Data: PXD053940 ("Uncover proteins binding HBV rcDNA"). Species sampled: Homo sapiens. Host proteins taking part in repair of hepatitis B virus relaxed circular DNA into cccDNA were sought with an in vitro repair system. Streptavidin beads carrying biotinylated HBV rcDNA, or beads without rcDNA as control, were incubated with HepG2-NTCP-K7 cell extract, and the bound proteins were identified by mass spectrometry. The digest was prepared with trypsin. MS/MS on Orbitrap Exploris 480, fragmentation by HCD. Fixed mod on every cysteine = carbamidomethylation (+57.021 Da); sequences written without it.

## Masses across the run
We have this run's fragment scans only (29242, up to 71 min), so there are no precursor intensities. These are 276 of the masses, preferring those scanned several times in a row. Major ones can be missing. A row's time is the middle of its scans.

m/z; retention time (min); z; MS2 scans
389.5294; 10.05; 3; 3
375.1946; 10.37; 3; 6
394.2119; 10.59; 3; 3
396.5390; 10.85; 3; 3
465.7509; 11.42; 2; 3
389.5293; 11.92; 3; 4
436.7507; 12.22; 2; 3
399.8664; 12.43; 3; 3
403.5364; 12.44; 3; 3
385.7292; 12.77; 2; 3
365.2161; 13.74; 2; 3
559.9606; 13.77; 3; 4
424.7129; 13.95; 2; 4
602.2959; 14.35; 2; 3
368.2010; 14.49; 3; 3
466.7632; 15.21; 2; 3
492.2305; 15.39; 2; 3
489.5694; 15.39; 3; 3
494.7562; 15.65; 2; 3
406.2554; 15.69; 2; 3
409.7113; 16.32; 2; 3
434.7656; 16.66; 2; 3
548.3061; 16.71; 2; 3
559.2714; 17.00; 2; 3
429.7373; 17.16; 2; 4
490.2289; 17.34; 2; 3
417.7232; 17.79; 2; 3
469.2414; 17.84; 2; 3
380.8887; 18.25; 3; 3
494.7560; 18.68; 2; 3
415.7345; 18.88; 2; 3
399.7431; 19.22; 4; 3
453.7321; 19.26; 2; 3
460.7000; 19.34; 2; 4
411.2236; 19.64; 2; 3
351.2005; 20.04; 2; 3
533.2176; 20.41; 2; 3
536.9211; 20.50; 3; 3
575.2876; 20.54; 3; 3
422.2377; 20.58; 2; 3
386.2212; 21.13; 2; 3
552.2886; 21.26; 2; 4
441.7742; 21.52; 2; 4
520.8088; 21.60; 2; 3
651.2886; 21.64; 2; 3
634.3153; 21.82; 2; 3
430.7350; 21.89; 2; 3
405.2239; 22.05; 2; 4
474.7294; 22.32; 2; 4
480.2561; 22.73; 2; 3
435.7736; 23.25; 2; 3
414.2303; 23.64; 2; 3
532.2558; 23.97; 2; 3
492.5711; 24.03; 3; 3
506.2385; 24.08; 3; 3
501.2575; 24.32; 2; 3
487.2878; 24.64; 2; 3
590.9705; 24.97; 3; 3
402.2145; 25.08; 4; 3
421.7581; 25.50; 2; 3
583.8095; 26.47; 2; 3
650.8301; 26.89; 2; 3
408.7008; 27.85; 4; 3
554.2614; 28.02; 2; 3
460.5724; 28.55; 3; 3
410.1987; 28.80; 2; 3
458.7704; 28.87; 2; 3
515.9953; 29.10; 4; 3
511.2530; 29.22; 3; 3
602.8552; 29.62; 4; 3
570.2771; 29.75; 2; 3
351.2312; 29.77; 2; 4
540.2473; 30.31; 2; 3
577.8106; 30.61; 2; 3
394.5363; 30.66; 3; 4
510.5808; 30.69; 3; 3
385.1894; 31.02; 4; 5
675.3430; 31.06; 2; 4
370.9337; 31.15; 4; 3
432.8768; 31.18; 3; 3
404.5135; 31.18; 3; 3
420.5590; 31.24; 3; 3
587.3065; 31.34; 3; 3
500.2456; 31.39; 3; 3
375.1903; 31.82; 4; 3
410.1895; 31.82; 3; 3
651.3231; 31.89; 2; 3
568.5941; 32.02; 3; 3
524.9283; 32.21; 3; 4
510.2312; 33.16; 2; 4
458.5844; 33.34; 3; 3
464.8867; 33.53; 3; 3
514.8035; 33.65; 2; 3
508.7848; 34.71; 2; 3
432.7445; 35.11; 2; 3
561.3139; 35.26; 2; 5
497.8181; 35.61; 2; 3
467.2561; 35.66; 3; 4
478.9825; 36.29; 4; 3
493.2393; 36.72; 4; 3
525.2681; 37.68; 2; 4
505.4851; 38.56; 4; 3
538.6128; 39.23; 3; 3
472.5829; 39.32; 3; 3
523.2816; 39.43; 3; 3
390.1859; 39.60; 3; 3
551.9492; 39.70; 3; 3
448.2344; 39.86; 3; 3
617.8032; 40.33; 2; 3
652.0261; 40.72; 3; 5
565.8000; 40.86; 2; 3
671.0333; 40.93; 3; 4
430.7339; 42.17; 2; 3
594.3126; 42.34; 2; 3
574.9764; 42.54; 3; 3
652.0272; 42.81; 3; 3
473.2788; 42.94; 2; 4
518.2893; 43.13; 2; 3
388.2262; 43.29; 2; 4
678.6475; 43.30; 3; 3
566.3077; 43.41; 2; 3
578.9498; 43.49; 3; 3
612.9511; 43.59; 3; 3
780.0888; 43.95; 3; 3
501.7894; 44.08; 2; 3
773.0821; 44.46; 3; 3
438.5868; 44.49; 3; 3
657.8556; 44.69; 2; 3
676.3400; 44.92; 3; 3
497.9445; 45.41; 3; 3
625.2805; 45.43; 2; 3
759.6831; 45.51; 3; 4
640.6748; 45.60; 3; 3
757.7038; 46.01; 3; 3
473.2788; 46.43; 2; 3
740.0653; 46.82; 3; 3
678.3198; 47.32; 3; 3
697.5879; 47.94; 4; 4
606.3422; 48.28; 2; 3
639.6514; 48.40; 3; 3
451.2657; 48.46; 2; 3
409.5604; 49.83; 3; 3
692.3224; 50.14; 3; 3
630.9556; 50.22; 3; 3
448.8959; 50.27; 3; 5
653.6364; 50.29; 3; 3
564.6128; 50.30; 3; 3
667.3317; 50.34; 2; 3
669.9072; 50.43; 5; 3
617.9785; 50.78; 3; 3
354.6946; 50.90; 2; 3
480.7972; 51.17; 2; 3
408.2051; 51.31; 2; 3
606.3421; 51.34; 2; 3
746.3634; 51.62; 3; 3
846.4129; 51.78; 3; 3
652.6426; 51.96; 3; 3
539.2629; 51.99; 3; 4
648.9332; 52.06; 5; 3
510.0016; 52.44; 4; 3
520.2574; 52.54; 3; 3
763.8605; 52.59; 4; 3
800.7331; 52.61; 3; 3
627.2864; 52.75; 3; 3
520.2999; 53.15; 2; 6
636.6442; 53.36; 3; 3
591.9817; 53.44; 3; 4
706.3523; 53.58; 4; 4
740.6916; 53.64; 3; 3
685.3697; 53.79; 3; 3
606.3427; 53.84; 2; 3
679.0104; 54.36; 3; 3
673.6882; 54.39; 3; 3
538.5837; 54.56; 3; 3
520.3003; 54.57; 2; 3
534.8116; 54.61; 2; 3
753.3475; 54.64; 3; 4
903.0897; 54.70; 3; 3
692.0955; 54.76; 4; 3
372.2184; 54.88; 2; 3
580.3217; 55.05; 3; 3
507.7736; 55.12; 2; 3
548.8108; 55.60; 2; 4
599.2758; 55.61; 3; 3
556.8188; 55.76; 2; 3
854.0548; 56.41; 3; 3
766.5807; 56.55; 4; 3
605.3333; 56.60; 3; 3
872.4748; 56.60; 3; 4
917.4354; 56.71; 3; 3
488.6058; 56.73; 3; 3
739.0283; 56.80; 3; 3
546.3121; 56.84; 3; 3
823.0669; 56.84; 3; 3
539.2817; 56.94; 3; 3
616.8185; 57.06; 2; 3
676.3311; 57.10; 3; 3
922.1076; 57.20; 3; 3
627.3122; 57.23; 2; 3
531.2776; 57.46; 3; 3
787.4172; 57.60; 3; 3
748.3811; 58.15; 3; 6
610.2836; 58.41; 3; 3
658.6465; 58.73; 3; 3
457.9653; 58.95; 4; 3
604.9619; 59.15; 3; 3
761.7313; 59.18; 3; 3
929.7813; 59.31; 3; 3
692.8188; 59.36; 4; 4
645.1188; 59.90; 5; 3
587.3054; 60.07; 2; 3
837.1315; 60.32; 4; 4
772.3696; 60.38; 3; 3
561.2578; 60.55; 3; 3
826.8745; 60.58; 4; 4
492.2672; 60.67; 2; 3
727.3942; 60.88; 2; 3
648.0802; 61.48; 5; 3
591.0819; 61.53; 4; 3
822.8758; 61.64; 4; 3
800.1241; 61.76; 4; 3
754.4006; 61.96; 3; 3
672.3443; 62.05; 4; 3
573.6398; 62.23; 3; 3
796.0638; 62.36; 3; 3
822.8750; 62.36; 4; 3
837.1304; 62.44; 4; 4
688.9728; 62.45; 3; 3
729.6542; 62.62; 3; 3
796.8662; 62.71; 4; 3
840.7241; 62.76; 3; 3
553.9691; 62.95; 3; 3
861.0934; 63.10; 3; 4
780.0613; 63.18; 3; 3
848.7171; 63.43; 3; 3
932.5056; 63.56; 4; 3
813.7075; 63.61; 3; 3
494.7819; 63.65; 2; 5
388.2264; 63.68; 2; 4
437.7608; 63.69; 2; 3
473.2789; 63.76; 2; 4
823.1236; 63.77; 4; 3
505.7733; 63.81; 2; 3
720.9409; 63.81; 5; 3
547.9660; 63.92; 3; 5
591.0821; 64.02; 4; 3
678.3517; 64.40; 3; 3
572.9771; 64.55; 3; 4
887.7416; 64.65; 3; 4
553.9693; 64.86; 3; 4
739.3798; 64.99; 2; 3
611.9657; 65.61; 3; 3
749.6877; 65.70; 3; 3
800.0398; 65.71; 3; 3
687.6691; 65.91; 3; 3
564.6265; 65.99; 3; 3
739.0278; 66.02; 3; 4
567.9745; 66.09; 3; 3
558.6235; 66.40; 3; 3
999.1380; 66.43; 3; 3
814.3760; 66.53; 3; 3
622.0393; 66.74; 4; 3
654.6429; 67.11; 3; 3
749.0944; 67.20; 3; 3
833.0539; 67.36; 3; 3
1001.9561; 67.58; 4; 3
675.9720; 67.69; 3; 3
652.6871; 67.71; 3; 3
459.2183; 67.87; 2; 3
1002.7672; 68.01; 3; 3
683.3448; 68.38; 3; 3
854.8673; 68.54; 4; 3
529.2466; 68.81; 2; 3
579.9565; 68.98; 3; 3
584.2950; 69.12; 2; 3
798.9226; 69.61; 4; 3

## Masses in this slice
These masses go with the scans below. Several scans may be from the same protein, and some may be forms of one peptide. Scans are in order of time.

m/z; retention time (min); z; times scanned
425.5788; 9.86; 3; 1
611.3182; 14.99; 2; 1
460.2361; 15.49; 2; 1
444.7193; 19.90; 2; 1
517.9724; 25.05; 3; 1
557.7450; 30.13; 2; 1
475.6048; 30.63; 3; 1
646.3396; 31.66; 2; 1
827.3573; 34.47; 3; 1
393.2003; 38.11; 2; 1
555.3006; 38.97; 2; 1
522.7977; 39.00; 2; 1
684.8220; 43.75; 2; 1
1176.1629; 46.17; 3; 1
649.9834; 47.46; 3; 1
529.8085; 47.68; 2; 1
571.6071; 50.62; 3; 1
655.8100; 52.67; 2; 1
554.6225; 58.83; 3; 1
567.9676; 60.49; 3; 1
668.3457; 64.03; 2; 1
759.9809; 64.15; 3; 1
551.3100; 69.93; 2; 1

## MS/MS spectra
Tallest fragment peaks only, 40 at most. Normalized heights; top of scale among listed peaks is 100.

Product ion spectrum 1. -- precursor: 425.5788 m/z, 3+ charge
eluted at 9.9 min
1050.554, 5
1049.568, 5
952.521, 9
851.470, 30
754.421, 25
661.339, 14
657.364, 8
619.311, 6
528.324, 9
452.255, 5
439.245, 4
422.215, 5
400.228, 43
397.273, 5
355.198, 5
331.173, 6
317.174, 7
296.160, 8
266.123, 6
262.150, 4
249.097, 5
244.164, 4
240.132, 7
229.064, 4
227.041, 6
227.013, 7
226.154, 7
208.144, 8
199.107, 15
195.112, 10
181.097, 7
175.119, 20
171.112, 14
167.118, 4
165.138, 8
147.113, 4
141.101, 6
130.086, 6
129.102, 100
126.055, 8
Assigned peaks:
- 175.119: y1
- 400.228: y3
- 528.324: y4
- 657.364: y5
- 754.421: y6
- 851.470: y7
- 952.521: y8
- 1049.568: y9
- 226.154: b2
- 208.144: b2-H2O
- 296.160: int(PPT)
- 355.198: int(PEK)
- 619.311: int(PPTPPE)
Top candidate: KPPTPPEKPQR [99%]

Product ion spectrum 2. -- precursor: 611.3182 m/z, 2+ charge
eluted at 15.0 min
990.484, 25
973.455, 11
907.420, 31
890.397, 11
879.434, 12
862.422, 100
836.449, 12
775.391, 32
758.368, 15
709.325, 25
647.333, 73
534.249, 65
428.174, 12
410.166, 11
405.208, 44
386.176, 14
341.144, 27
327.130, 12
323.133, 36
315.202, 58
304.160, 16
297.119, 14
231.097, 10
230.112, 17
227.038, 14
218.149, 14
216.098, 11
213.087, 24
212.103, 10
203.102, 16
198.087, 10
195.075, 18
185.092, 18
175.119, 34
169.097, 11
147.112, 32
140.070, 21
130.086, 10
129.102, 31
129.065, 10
Assigned peaks:
- 147.112: y1
- 218.149: y2
- 315.202: y3
- 836.449: y8
- 386.176: b3
- 709.325: b6
- 907.420: b8
- 129.102: y1-H2O
- 130.086: y1-NH3
- 890.397: b8-NH3
- 879.434: a8
Top candidate: [Carbamyl]-EGRPPEPTPAK [60%] or anything else [40%]

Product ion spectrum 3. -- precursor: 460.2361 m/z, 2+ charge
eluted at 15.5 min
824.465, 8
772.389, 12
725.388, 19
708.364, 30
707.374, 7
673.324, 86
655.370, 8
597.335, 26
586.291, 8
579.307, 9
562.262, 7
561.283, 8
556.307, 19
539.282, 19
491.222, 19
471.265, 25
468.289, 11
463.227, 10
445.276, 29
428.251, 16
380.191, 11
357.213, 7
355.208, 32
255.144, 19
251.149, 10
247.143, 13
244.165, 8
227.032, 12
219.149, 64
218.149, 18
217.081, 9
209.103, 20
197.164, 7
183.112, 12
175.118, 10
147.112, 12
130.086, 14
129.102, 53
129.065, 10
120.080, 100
Assigned peaks:
- 175.118: y1
- 471.265: y4
- 586.291: y5
- 673.324: y6
- 772.389: y7
- 247.143: b2
- 255.144: y2-NH3
- 219.149: a2
- 120.080: imm. F
Top candidate: FVSDQAPR [99%]
Further peaks fit a co-eluting peptide: KLDAQVQELHAK [z=3] - y1 147.112, y2 218.149, y3 355.208, b3 357.213, b4 428.251, y4 468.289, b5 556.307, y5 597.335, b6 655.370, y6 725.388

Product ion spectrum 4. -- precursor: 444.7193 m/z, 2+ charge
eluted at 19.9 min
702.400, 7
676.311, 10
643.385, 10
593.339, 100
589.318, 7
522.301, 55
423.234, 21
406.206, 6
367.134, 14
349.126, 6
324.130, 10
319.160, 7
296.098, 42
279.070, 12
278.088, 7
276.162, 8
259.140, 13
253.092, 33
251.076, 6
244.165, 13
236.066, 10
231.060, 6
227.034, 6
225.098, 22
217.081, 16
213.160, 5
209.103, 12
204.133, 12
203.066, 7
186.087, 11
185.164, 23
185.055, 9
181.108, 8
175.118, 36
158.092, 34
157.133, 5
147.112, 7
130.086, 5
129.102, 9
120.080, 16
Assigned peaks:
- 175.118: y1
- 276.162: y2
- 423.234: y3
- 522.301: y4
- 593.339: y5
- 296.098: b2
- 367.134: b3
- 158.092: y1-NH3
- 259.140: y2-NH3
- 406.206: y3-NH3
- 278.088: b2-H2O
- 349.126: b3-H2O
- 181.108: int(HA-CO)
- 209.103: int(HA)
- 120.080: imm. F
Top candidate: [Carbamyl]-DHAVFTR [85%] or anything else [15%]

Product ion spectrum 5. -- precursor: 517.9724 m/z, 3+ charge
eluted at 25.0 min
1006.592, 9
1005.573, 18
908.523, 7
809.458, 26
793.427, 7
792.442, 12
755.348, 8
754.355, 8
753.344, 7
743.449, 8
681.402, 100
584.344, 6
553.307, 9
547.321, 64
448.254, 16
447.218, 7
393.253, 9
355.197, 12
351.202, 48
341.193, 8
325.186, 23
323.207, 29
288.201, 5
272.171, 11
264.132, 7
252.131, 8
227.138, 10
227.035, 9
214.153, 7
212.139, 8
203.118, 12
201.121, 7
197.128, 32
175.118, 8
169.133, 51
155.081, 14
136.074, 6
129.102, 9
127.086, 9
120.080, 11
Assigned peaks:
- 584.344: y5
- 681.402: y6
- 809.458: y7
- 908.523: y8
- 1005.573: y9
- 155.081: b2
- 252.131: b3
- 351.202: b4
- 448.254: b5
- 547.321: b6
- 743.449: b8
- 129.102: y1-H2O
- 227.138: y2-NH3
- 323.207: y3-H2O
- 792.442: y7-NH3
- 127.086: a2
- 169.133: int(PV-CO)
- 197.128: int(PV)
- 325.186: int(PVQ)
- 341.193: int(PSR)
Top candidate: PGPVPVPVQPSRPPK [99%]

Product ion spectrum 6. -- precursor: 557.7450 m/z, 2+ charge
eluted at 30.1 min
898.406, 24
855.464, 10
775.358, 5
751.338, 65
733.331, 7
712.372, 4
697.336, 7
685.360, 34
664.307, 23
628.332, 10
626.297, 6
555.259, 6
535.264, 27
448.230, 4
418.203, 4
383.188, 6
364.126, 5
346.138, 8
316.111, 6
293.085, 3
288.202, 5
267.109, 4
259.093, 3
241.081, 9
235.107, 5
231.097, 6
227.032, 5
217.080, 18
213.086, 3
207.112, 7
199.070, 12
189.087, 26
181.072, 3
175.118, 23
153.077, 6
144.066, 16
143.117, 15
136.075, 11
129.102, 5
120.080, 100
Assigned peaks:
- 175.118: y1
- 288.202: y2
- 448.230: y3
- 535.264: y4
- 664.307: y5
- 751.338: y6
- 898.406: y7
- 217.080: b2
- 733.331: y6-H2O
- 199.070: b2-H2O
- 346.138: b3-H2O
- 189.087: a2
- 207.112: int(FS-CO)
- 235.107: int(FS)
- 120.080: imm. F
Top candidate: DTFSESCIR [99%]

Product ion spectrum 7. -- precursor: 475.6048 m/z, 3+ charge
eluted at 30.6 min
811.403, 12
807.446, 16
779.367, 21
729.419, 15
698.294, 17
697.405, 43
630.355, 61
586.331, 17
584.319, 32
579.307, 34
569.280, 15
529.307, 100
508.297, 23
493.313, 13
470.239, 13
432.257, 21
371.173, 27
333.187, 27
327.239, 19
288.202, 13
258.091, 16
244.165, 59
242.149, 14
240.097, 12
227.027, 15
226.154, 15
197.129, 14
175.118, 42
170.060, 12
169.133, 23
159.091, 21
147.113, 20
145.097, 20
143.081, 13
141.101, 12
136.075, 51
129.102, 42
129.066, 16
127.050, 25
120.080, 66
Assigned peaks: no ion series assigned
Top candidate: no peptide assigned
Some peaks fit a peptide that may have been co-isolated: KVVPCLVTPVTGR [z=3] - y1 175.118, b3 327.239, y3 333.187, y4 432.257, y5 529.307, b5 584.319, y6 630.355, b6 697.405

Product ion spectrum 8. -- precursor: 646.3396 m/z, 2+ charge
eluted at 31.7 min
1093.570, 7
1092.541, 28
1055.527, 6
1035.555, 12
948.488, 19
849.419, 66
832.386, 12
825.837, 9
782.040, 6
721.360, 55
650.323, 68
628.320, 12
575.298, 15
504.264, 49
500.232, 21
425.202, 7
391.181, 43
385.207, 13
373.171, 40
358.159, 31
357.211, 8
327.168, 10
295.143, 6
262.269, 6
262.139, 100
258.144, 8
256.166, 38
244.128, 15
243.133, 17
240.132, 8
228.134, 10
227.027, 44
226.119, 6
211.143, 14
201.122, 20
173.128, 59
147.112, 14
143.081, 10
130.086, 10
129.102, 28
Assigned peaks:
- 147.112: y1
- 262.139: y2
- 391.181: y3
- 504.264: y4
- 258.144: b2
- 373.171: b3
- 129.102: y1-H2O
- 130.086: y1-NH3
- 244.128: y2-H2O
- 240.132: b2-H2O
- 358.159: int(LED)
Top candidate: KEDVTSKLEDK [55%] or KEDVTSKLDEK [20%] or anything else [25%]

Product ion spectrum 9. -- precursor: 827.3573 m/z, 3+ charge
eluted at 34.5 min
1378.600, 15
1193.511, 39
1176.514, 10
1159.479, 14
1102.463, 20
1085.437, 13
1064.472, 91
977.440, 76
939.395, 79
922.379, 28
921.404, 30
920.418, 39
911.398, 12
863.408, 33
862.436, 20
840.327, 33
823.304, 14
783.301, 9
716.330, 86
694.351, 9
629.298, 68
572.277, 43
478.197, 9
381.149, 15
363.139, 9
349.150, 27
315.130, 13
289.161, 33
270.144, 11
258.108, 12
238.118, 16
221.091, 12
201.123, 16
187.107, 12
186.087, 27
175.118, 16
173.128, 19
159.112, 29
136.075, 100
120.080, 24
Assigned peaks:
- 175.118: y1
- 289.161: y2
- 238.118: y4^2
- 572.277: y5
- 629.298: y6
- 716.330: y7
- 920.418: y9
- 977.440: y10
- 1064.472: y11
- 1193.511: y12
- 1378.600: y14
- 381.149: b3
- 478.197: b4
- 783.301: b7
- 840.327: b8
- 939.395: b9
- 1102.463: b10
- 1159.479: b11
- 363.139: b3-H2O
- 823.304: b8-NH3
- 1085.437: b10-NH3
- 911.398: a9
- 186.087: int(GQ)
- 221.091: int(YG)
- 258.108: int(QE)
- 315.130: int(GQE)
- 349.150: int(YGQ)
- 120.080: imm. F
- 136.075: imm. Y
Top candidate: QDHPSSMGVYGQESGGFSGPGENR [99%]

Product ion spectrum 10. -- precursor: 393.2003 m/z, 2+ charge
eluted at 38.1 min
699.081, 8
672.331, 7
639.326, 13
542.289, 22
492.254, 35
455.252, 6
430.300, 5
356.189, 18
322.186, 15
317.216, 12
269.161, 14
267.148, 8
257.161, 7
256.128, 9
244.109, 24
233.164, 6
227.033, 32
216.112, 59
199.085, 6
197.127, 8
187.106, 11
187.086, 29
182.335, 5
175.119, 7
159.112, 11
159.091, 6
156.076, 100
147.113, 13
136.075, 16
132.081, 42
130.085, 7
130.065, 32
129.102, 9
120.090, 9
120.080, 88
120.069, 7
Assigned peaks:
- 156.076: y1
- 269.161: y2
- 356.189: y3
- 455.252: y4
- 542.289: y5
- 244.109: b2
- 216.112: a2
- 159.091: imm. W
Top candidate: GWSVSLH [98%]

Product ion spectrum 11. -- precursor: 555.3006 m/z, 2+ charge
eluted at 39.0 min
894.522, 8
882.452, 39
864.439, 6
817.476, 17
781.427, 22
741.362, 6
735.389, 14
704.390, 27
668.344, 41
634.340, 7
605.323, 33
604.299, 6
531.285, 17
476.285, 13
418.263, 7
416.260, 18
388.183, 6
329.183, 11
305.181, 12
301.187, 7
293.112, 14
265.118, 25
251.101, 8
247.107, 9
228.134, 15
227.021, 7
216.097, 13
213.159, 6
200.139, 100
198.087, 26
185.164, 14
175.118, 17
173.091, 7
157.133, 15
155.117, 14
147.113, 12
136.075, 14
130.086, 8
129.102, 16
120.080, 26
Assigned peaks:
- 175.118: y1
- 476.285: y4
- 605.323: y5
- 704.390: y6
- 817.476: y7
- 293.112: b2
- 388.183: b3-H2O
- 265.118: a2
- 136.075: imm. Y
Top candidate: EYLVETSLR [90%]

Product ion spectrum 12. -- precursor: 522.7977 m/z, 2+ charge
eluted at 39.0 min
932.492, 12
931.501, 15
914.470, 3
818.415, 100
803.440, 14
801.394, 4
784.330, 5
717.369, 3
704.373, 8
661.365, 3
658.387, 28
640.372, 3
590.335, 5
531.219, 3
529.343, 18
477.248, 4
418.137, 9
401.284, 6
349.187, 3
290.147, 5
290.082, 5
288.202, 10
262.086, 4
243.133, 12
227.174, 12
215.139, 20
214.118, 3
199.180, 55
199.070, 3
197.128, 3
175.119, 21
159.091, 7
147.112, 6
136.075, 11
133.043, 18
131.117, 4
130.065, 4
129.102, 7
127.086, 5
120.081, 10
Assigned peaks:
- 175.119: y1
- 288.202: y2
- 401.284: y3
- 529.343: y4
- 658.387: y5
- 818.415: y6
- 931.501: y7
- 227.174: b2
- 640.372: y5-H2O
- 801.394: y6-NH3
- 914.470: y7-NH3
- 199.180: a2
- 262.086: int(CE-CO)
- 290.082: int(CE)
- 418.137: int(CEQ)
- 531.219: int(LCEQ)
- 133.043: imm. C(cam)
Top candidate: LLCEQILR [99%]

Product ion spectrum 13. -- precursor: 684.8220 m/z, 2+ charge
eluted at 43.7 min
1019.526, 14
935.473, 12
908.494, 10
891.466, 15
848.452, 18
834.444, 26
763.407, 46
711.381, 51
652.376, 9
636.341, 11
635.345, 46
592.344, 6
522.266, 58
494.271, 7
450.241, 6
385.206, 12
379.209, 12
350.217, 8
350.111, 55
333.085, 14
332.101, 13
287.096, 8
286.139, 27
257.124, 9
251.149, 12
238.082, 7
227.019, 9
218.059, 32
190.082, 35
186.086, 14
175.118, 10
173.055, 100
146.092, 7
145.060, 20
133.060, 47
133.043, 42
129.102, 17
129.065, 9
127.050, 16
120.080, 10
Assigned peaks:
- 175.118: y1
- 711.381: y5
- 935.473: y7
- 173.055: b1
- 287.096: b2
- 145.060: a1
- 120.080: imm. F
Top candidate: [Carbamyl]-ENFSHPYYLR [85%] or anything else [15%]

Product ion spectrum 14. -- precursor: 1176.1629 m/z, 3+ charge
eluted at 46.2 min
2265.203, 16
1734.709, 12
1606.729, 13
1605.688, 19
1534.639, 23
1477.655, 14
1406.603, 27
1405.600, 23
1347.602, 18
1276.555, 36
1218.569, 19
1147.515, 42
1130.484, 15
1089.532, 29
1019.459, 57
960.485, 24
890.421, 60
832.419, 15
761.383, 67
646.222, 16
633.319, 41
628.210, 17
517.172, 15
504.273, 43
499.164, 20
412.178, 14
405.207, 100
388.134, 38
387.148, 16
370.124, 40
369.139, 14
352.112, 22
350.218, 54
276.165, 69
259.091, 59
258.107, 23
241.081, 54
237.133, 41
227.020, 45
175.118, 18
Assigned peaks:
- 175.118: y1
- 276.165: y2
- 405.207: y3
- 504.273: y4
- 633.319: y5
- 890.421: y7
- 1019.459: y8
- 1147.515: y9
- 1276.555: y10
- 1405.600: y11
- 1534.639: y12
- 237.133: b2
- 350.218: b3
- 761.383: b7
- 832.419: b8
- 960.485: b9
- 1089.532: b10
- 1218.569: b11
- 1347.602: b12
- 1605.688: b14
- 1130.484: y9-NH3
- 241.081: int(EE-H2O)
- 258.107: int(QE)
- 259.091: int(EE)
- 369.139: int(QEE-H2O)
- 370.124: int(EEE-H2O)
- 387.148: int(QEE)
- 388.134: int(EEE)
- 412.178: int(PQGE)
- 517.172: int(EEEE)
- 1406.603: y11 isotope
Top candidate: VHIPQGEAQEEEEEEEEEEEQEEQEVETR [99%]

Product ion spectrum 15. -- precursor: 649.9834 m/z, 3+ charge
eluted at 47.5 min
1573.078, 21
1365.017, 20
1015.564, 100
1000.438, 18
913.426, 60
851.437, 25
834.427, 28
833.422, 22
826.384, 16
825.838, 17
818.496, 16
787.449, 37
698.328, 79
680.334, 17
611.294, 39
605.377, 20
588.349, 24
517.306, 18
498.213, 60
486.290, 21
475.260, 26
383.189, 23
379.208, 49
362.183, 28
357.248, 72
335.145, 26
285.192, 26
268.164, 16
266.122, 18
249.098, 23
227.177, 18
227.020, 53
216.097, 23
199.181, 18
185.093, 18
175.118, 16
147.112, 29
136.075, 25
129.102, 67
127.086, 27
Assigned peaks:
- 175.118: y1
- 335.145: y2
- 498.213: y3
- 611.294: y4
- 698.328: y5
- 826.384: y6
- 913.426: y7
- 1000.438: y8
- 266.122: b2
- 379.208: b3
- 605.377: b5
- 851.437: b7
- 249.098: b2-NH3
- 362.183: b3-NH3
- 475.260: b4-NH3
- 588.349: b5-NH3
- 833.422: b7-H2O
- 834.427: b7-NH3
- 185.093: int(PS)
- 216.097: int(SQ)
- 136.075: imm. Y
Top candidate: QHLILMDPSSQSLYCR [99%]

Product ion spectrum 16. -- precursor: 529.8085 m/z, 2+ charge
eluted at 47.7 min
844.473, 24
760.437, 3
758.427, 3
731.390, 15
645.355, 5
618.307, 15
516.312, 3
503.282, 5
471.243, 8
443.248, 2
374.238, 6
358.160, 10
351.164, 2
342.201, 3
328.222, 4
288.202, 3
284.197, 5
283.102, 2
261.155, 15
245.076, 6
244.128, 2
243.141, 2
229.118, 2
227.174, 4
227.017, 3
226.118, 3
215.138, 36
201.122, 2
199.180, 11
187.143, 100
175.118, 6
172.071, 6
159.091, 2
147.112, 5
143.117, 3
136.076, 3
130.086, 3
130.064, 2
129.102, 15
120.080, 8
Assigned peaks:
- 147.112: y1
- 261.155: y2
- 374.238: y3
- 503.282: y4
- 618.307: y5
- 731.390: y6
- 844.473: y7
- 215.138: b2
- 328.222: b3
- 129.102: y1-H2O
- 130.086: y1-NH3
- 244.128: y2-NH3
- 243.141: y4-H2O^2
- 187.143: a2
- 199.180: int(LL-CO)
- 201.122: int(ID-CO)
- 227.174: int(LL)
- 229.118: int(ID)
- 245.076: int(DE)
- 342.201: int(LID)
- 358.160: int(IDE)
- 471.243: int(LIDE)
Top candidate: TLLIDELNK [99%]

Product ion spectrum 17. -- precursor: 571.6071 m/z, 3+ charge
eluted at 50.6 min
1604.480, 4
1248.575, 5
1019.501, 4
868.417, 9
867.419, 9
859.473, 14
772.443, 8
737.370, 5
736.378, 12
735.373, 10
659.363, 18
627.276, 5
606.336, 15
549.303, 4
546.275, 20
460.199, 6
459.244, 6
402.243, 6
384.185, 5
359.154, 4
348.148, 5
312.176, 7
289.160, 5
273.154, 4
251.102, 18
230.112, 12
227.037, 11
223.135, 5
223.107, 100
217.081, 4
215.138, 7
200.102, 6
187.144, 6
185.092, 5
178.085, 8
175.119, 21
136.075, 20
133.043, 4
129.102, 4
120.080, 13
Assigned peaks:
- 175.119: y1
- 312.176: y2
- 459.244: y3
- 546.275: y4
- 659.363: y5
- 772.443: y6
- 859.473: y7
- 1019.501: y8
- 1248.575: y10
- 251.102: b2
- 223.107: a2
- 187.144: int(IT-CO)
- 215.138: int(IT)
- 217.081: int(TD)
- 120.080: imm. F
- 133.043: imm. C(cam)
- 136.075: imm. Y
Top candidate: SYITDNCSLLSFHR [99%]
Further peaks fit a co-eluting peptide: TQETPSAQMEGFLNR [z=3] - b2 230.112, y2 289.160, b3 359.154, y3 402.243, b4 460.199, y5 606.336, y6 735.373

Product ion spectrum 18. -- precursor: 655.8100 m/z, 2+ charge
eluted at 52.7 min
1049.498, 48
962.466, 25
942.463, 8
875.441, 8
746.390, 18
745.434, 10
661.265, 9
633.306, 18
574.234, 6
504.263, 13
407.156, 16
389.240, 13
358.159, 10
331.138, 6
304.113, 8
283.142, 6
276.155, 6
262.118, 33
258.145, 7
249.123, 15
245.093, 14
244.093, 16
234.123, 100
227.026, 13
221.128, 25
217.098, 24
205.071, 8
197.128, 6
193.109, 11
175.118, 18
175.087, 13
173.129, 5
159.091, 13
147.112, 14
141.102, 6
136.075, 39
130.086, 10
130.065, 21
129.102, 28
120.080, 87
Assigned peaks:
- 147.112: y1
- 276.155: y2
- 389.240: y3
- 504.263: y4
- 633.306: y5
- 746.390: y6
- 875.441: y7
- 962.466: y8
- 1049.498: y9
- 262.118: b2
- 129.102: y1-H2O
- 130.086: y1-NH3
- 258.145: y2-H2O
- 245.093: b2-NH3
- 331.138: b3-H2O
- 234.123: a2
- 304.113: int(SSE)
- 358.159: int(IED)
- 120.080: imm. F
Top candidate: NFSSEIEDLEK [99%]

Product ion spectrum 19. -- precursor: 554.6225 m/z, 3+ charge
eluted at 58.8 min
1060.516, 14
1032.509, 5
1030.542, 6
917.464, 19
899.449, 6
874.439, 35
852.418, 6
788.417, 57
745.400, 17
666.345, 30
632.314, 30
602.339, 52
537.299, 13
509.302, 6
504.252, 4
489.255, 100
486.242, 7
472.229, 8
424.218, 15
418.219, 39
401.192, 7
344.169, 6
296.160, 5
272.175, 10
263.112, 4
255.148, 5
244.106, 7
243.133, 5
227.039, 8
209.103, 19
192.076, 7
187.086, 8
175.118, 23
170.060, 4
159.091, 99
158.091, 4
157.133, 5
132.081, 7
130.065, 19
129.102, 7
Assigned peaks:
- 175.118: y1
- 418.219: y3
- 489.255: y4
- 602.339: y5
- 788.417: y6
- 917.464: y7
- 1030.542: y8
- 209.103: b2
- 504.252: b5
- 632.314: b6
- 745.400: b7
- 874.439: b8
- 1060.516: b9
- 158.091: y1-NH3
- 344.169: y2-NH3
- 401.192: y3-NH3
- 472.229: y4-NH3
- 899.449: y7-H2O
- 486.242: b5-H2O
- 243.133: int(LE)
- 244.106: int(GW)
- 296.160: int(PPT)
- 424.218: int(PPTQ)
- 537.299: int(PPTQL)
- 666.345: int(PPTQLE)
- 159.091: imm. W
Top candidate: AHPPTQLEWLAGWR [99%]

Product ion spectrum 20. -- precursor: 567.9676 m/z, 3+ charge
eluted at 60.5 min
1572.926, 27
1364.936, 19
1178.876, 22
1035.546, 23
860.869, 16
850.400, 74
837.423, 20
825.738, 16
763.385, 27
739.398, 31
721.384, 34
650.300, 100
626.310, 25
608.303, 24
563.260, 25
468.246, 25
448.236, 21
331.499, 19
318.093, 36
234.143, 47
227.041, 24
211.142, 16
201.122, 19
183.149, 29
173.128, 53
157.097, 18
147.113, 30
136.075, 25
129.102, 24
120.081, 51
Assigned peaks:
- 147.113: y1
- 234.143: y2
- 448.236: y4
- 563.260: y5
- 650.300: y6
- 763.385: y7
- 850.400: y8
- 626.310: b6
- 739.398: b7
- 129.102: y1-H2O
- 608.303: b6-H2O
- 721.384: b7-H2O
- 1035.546: b10-NH3
- 173.128: int(SL-CO)
- 183.149: int(PI-CO)
- 201.122: int(SL)
- 211.142: int(PI)
- 318.093: int(SDD)
- 468.246: int(PIQE)
Top candidate: APIQESLLSLSDDVSK [99%]

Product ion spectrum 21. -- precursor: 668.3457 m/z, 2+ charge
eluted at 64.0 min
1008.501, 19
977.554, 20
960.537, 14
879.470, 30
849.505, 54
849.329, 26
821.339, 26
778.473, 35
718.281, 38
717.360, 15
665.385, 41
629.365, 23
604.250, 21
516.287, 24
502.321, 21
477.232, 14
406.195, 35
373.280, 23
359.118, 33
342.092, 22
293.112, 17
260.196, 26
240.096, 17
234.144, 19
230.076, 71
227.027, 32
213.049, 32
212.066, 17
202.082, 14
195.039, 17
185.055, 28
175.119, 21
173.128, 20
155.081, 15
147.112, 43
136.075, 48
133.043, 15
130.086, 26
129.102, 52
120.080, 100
Assigned peaks:
- 147.112: y1
- 260.196: y2
- 373.280: y3
- 502.321: y4
- 665.385: y5
- 778.473: y6
- 849.505: y7
- 230.076: b2
- 359.118: b3
- 129.102: y1-H2O
- 130.086: y1-NH3
- 960.537: y8-NH3
- 212.066: b2-H2O
- 213.049: b2-NH3
- 342.092: b3-NH3
- 202.082: a2
- 293.112: int(YE)
- 406.195: int(LYE)
- 477.232: int(ALYE)
- 136.075: imm. Y
Top candidate: DNEQALYELLK [99%]

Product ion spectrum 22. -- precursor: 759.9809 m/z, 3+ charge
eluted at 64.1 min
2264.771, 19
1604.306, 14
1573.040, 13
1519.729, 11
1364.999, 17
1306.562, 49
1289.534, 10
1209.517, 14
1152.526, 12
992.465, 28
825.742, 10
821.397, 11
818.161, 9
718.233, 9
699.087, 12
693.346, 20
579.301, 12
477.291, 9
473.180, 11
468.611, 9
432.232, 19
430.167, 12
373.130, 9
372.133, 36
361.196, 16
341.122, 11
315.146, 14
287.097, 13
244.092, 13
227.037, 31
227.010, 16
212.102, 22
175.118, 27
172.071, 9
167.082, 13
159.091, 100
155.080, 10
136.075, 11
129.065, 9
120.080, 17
Assigned peaks:
- 175.118: y1
- 361.196: y2
- 432.232: y3
- 579.301: y4
- 693.346: y5
- 821.397: y6
- 992.465: y8
- 1209.517: y10
- 1306.562: y11
- 172.071: b2
- 287.097: b3
- 473.180: b4
- 1289.534: y11-NH3
- 155.080: int(PG)
- 212.102: int(PN)
- 315.146: int(WQ)
- 372.133: int(CPN)
- 430.167: int(DWQ)
- 120.080: imm. F
- 159.091: imm. W
Top candidate: [Carbamyl]-AGDWQCPNPGCGNQNFAWR [85%] or anything else [15%]

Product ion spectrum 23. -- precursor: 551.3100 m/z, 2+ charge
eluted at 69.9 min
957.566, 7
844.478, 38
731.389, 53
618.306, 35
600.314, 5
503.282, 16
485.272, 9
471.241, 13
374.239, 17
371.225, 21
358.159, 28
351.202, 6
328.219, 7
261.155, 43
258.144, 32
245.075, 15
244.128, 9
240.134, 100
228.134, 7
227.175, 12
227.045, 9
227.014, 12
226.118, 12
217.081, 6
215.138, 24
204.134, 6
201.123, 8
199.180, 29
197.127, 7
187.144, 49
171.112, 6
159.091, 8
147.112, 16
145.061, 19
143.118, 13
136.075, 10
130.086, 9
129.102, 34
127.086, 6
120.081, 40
Against scan 16, the neutral mass is about 43.00 Da heavier. Recurring here: that scan's y1, y2, y3, y4, y5, y6 and y7. Moved by the same mass: that scan's b2 to 258.144, b3 to 371.225.
Assigned peaks:
- 147.112: y1
- 261.155: y2
- 374.239: y3
- 503.282: y4
- 618.306: y5
- 731.389: y6
- 844.478: y7
- 957.566: y8
- 145.061: b1
- 258.144: b2
- 371.225: b3
- 129.102: y1-H2O
- 130.086: y1-NH3
- 244.128: y2-NH3
- 485.272: y4-H2O
- 240.134: b2-H2O
- 199.180: int(LL-CO)
- 217.081: int(DE-CO)
- 227.175: int(LL)
- 228.134: int(LN)
- 245.075: int(DE)
- 358.159: int(IDE)
- 471.241: int(LIDE)
Top candidate: [Carbamyl]-TLLIDELNK [90%]

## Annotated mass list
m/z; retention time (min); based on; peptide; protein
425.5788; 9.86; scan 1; KPPTPPEKPQR; MYO15B
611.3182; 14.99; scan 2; [Carbamyl]-EGRPPEPTPAK (uncertain); SRRM2, if the peptide is right
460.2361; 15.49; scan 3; FVSDQAPR; MYO15B
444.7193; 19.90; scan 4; [Carbamyl]-DHAVFTR; DNAJA1
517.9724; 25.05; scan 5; PGPVPVPVQPSRPPK; MYO15B
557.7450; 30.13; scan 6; DTFSESCIR; MYO15B
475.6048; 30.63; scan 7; unlabelled; -
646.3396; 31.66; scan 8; KEDVTSKLEDK (uncertain); -
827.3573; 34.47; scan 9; QDHPSSMGVYGQESGGFSGPGENR; EWSR1
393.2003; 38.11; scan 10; GWSVSLH; MYO15B
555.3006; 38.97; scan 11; EYLVETSLR; MIER3
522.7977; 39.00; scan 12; LLCEQILR; MYO15B
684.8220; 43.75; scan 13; [Carbamyl]-ENFSHPYYLR; MYO15B
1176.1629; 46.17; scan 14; VHIPQGEAQEEEEEEEEEEEQEEQEVETR; MYO15B
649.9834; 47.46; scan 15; QHLILMDPSSQSLYCR; MYO15B
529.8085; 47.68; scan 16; TLLIDELNK; ANLN
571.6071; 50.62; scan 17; SYITDNCSLLSFHR; MYO15B
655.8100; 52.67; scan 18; NFSSEIEDLEK; MIER3
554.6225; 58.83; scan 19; AHPPTQLEWLAGWR; MYO15B
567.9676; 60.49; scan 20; APIQESLLSLSDDVSK; MYO15B
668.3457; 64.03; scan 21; DNEQALYELLK; MIER3
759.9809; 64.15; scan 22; [Carbamyl]-AGDWQCPNPGCGNQNFAWR; EWSR1
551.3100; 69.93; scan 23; [Carbamyl]-TLLIDELNK; ANLN

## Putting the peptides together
- Scans 1, 3, 5, 6, 10, 12, 13, 14, 15, 17, 19 and 20: 12 peptides of Unconventional myosin-XVB (MYO15B, Q96JP2). These scans cover residues 1657-1664, 1690-1703, 1748-1754, 1990-2000, 2052-2080, 2158-2172, 2315-2341, 2491-2504, 2646-2661 and 3014-3029 of its 3096 residues.
- Scans 9 and 22: 2 peptides of RNA-binding protein EWS (EWSR1, Q01844). These scans cover residues 269-292 and 519-537 of its 656 residues.
- Scans 11, 18 and 21: 3 peptides of Mesoderm induction early response protein 3 (MIER3, Q7Z3K6). These scans cover residues 50-60, 220-228 and 246-256 of its 550 residues.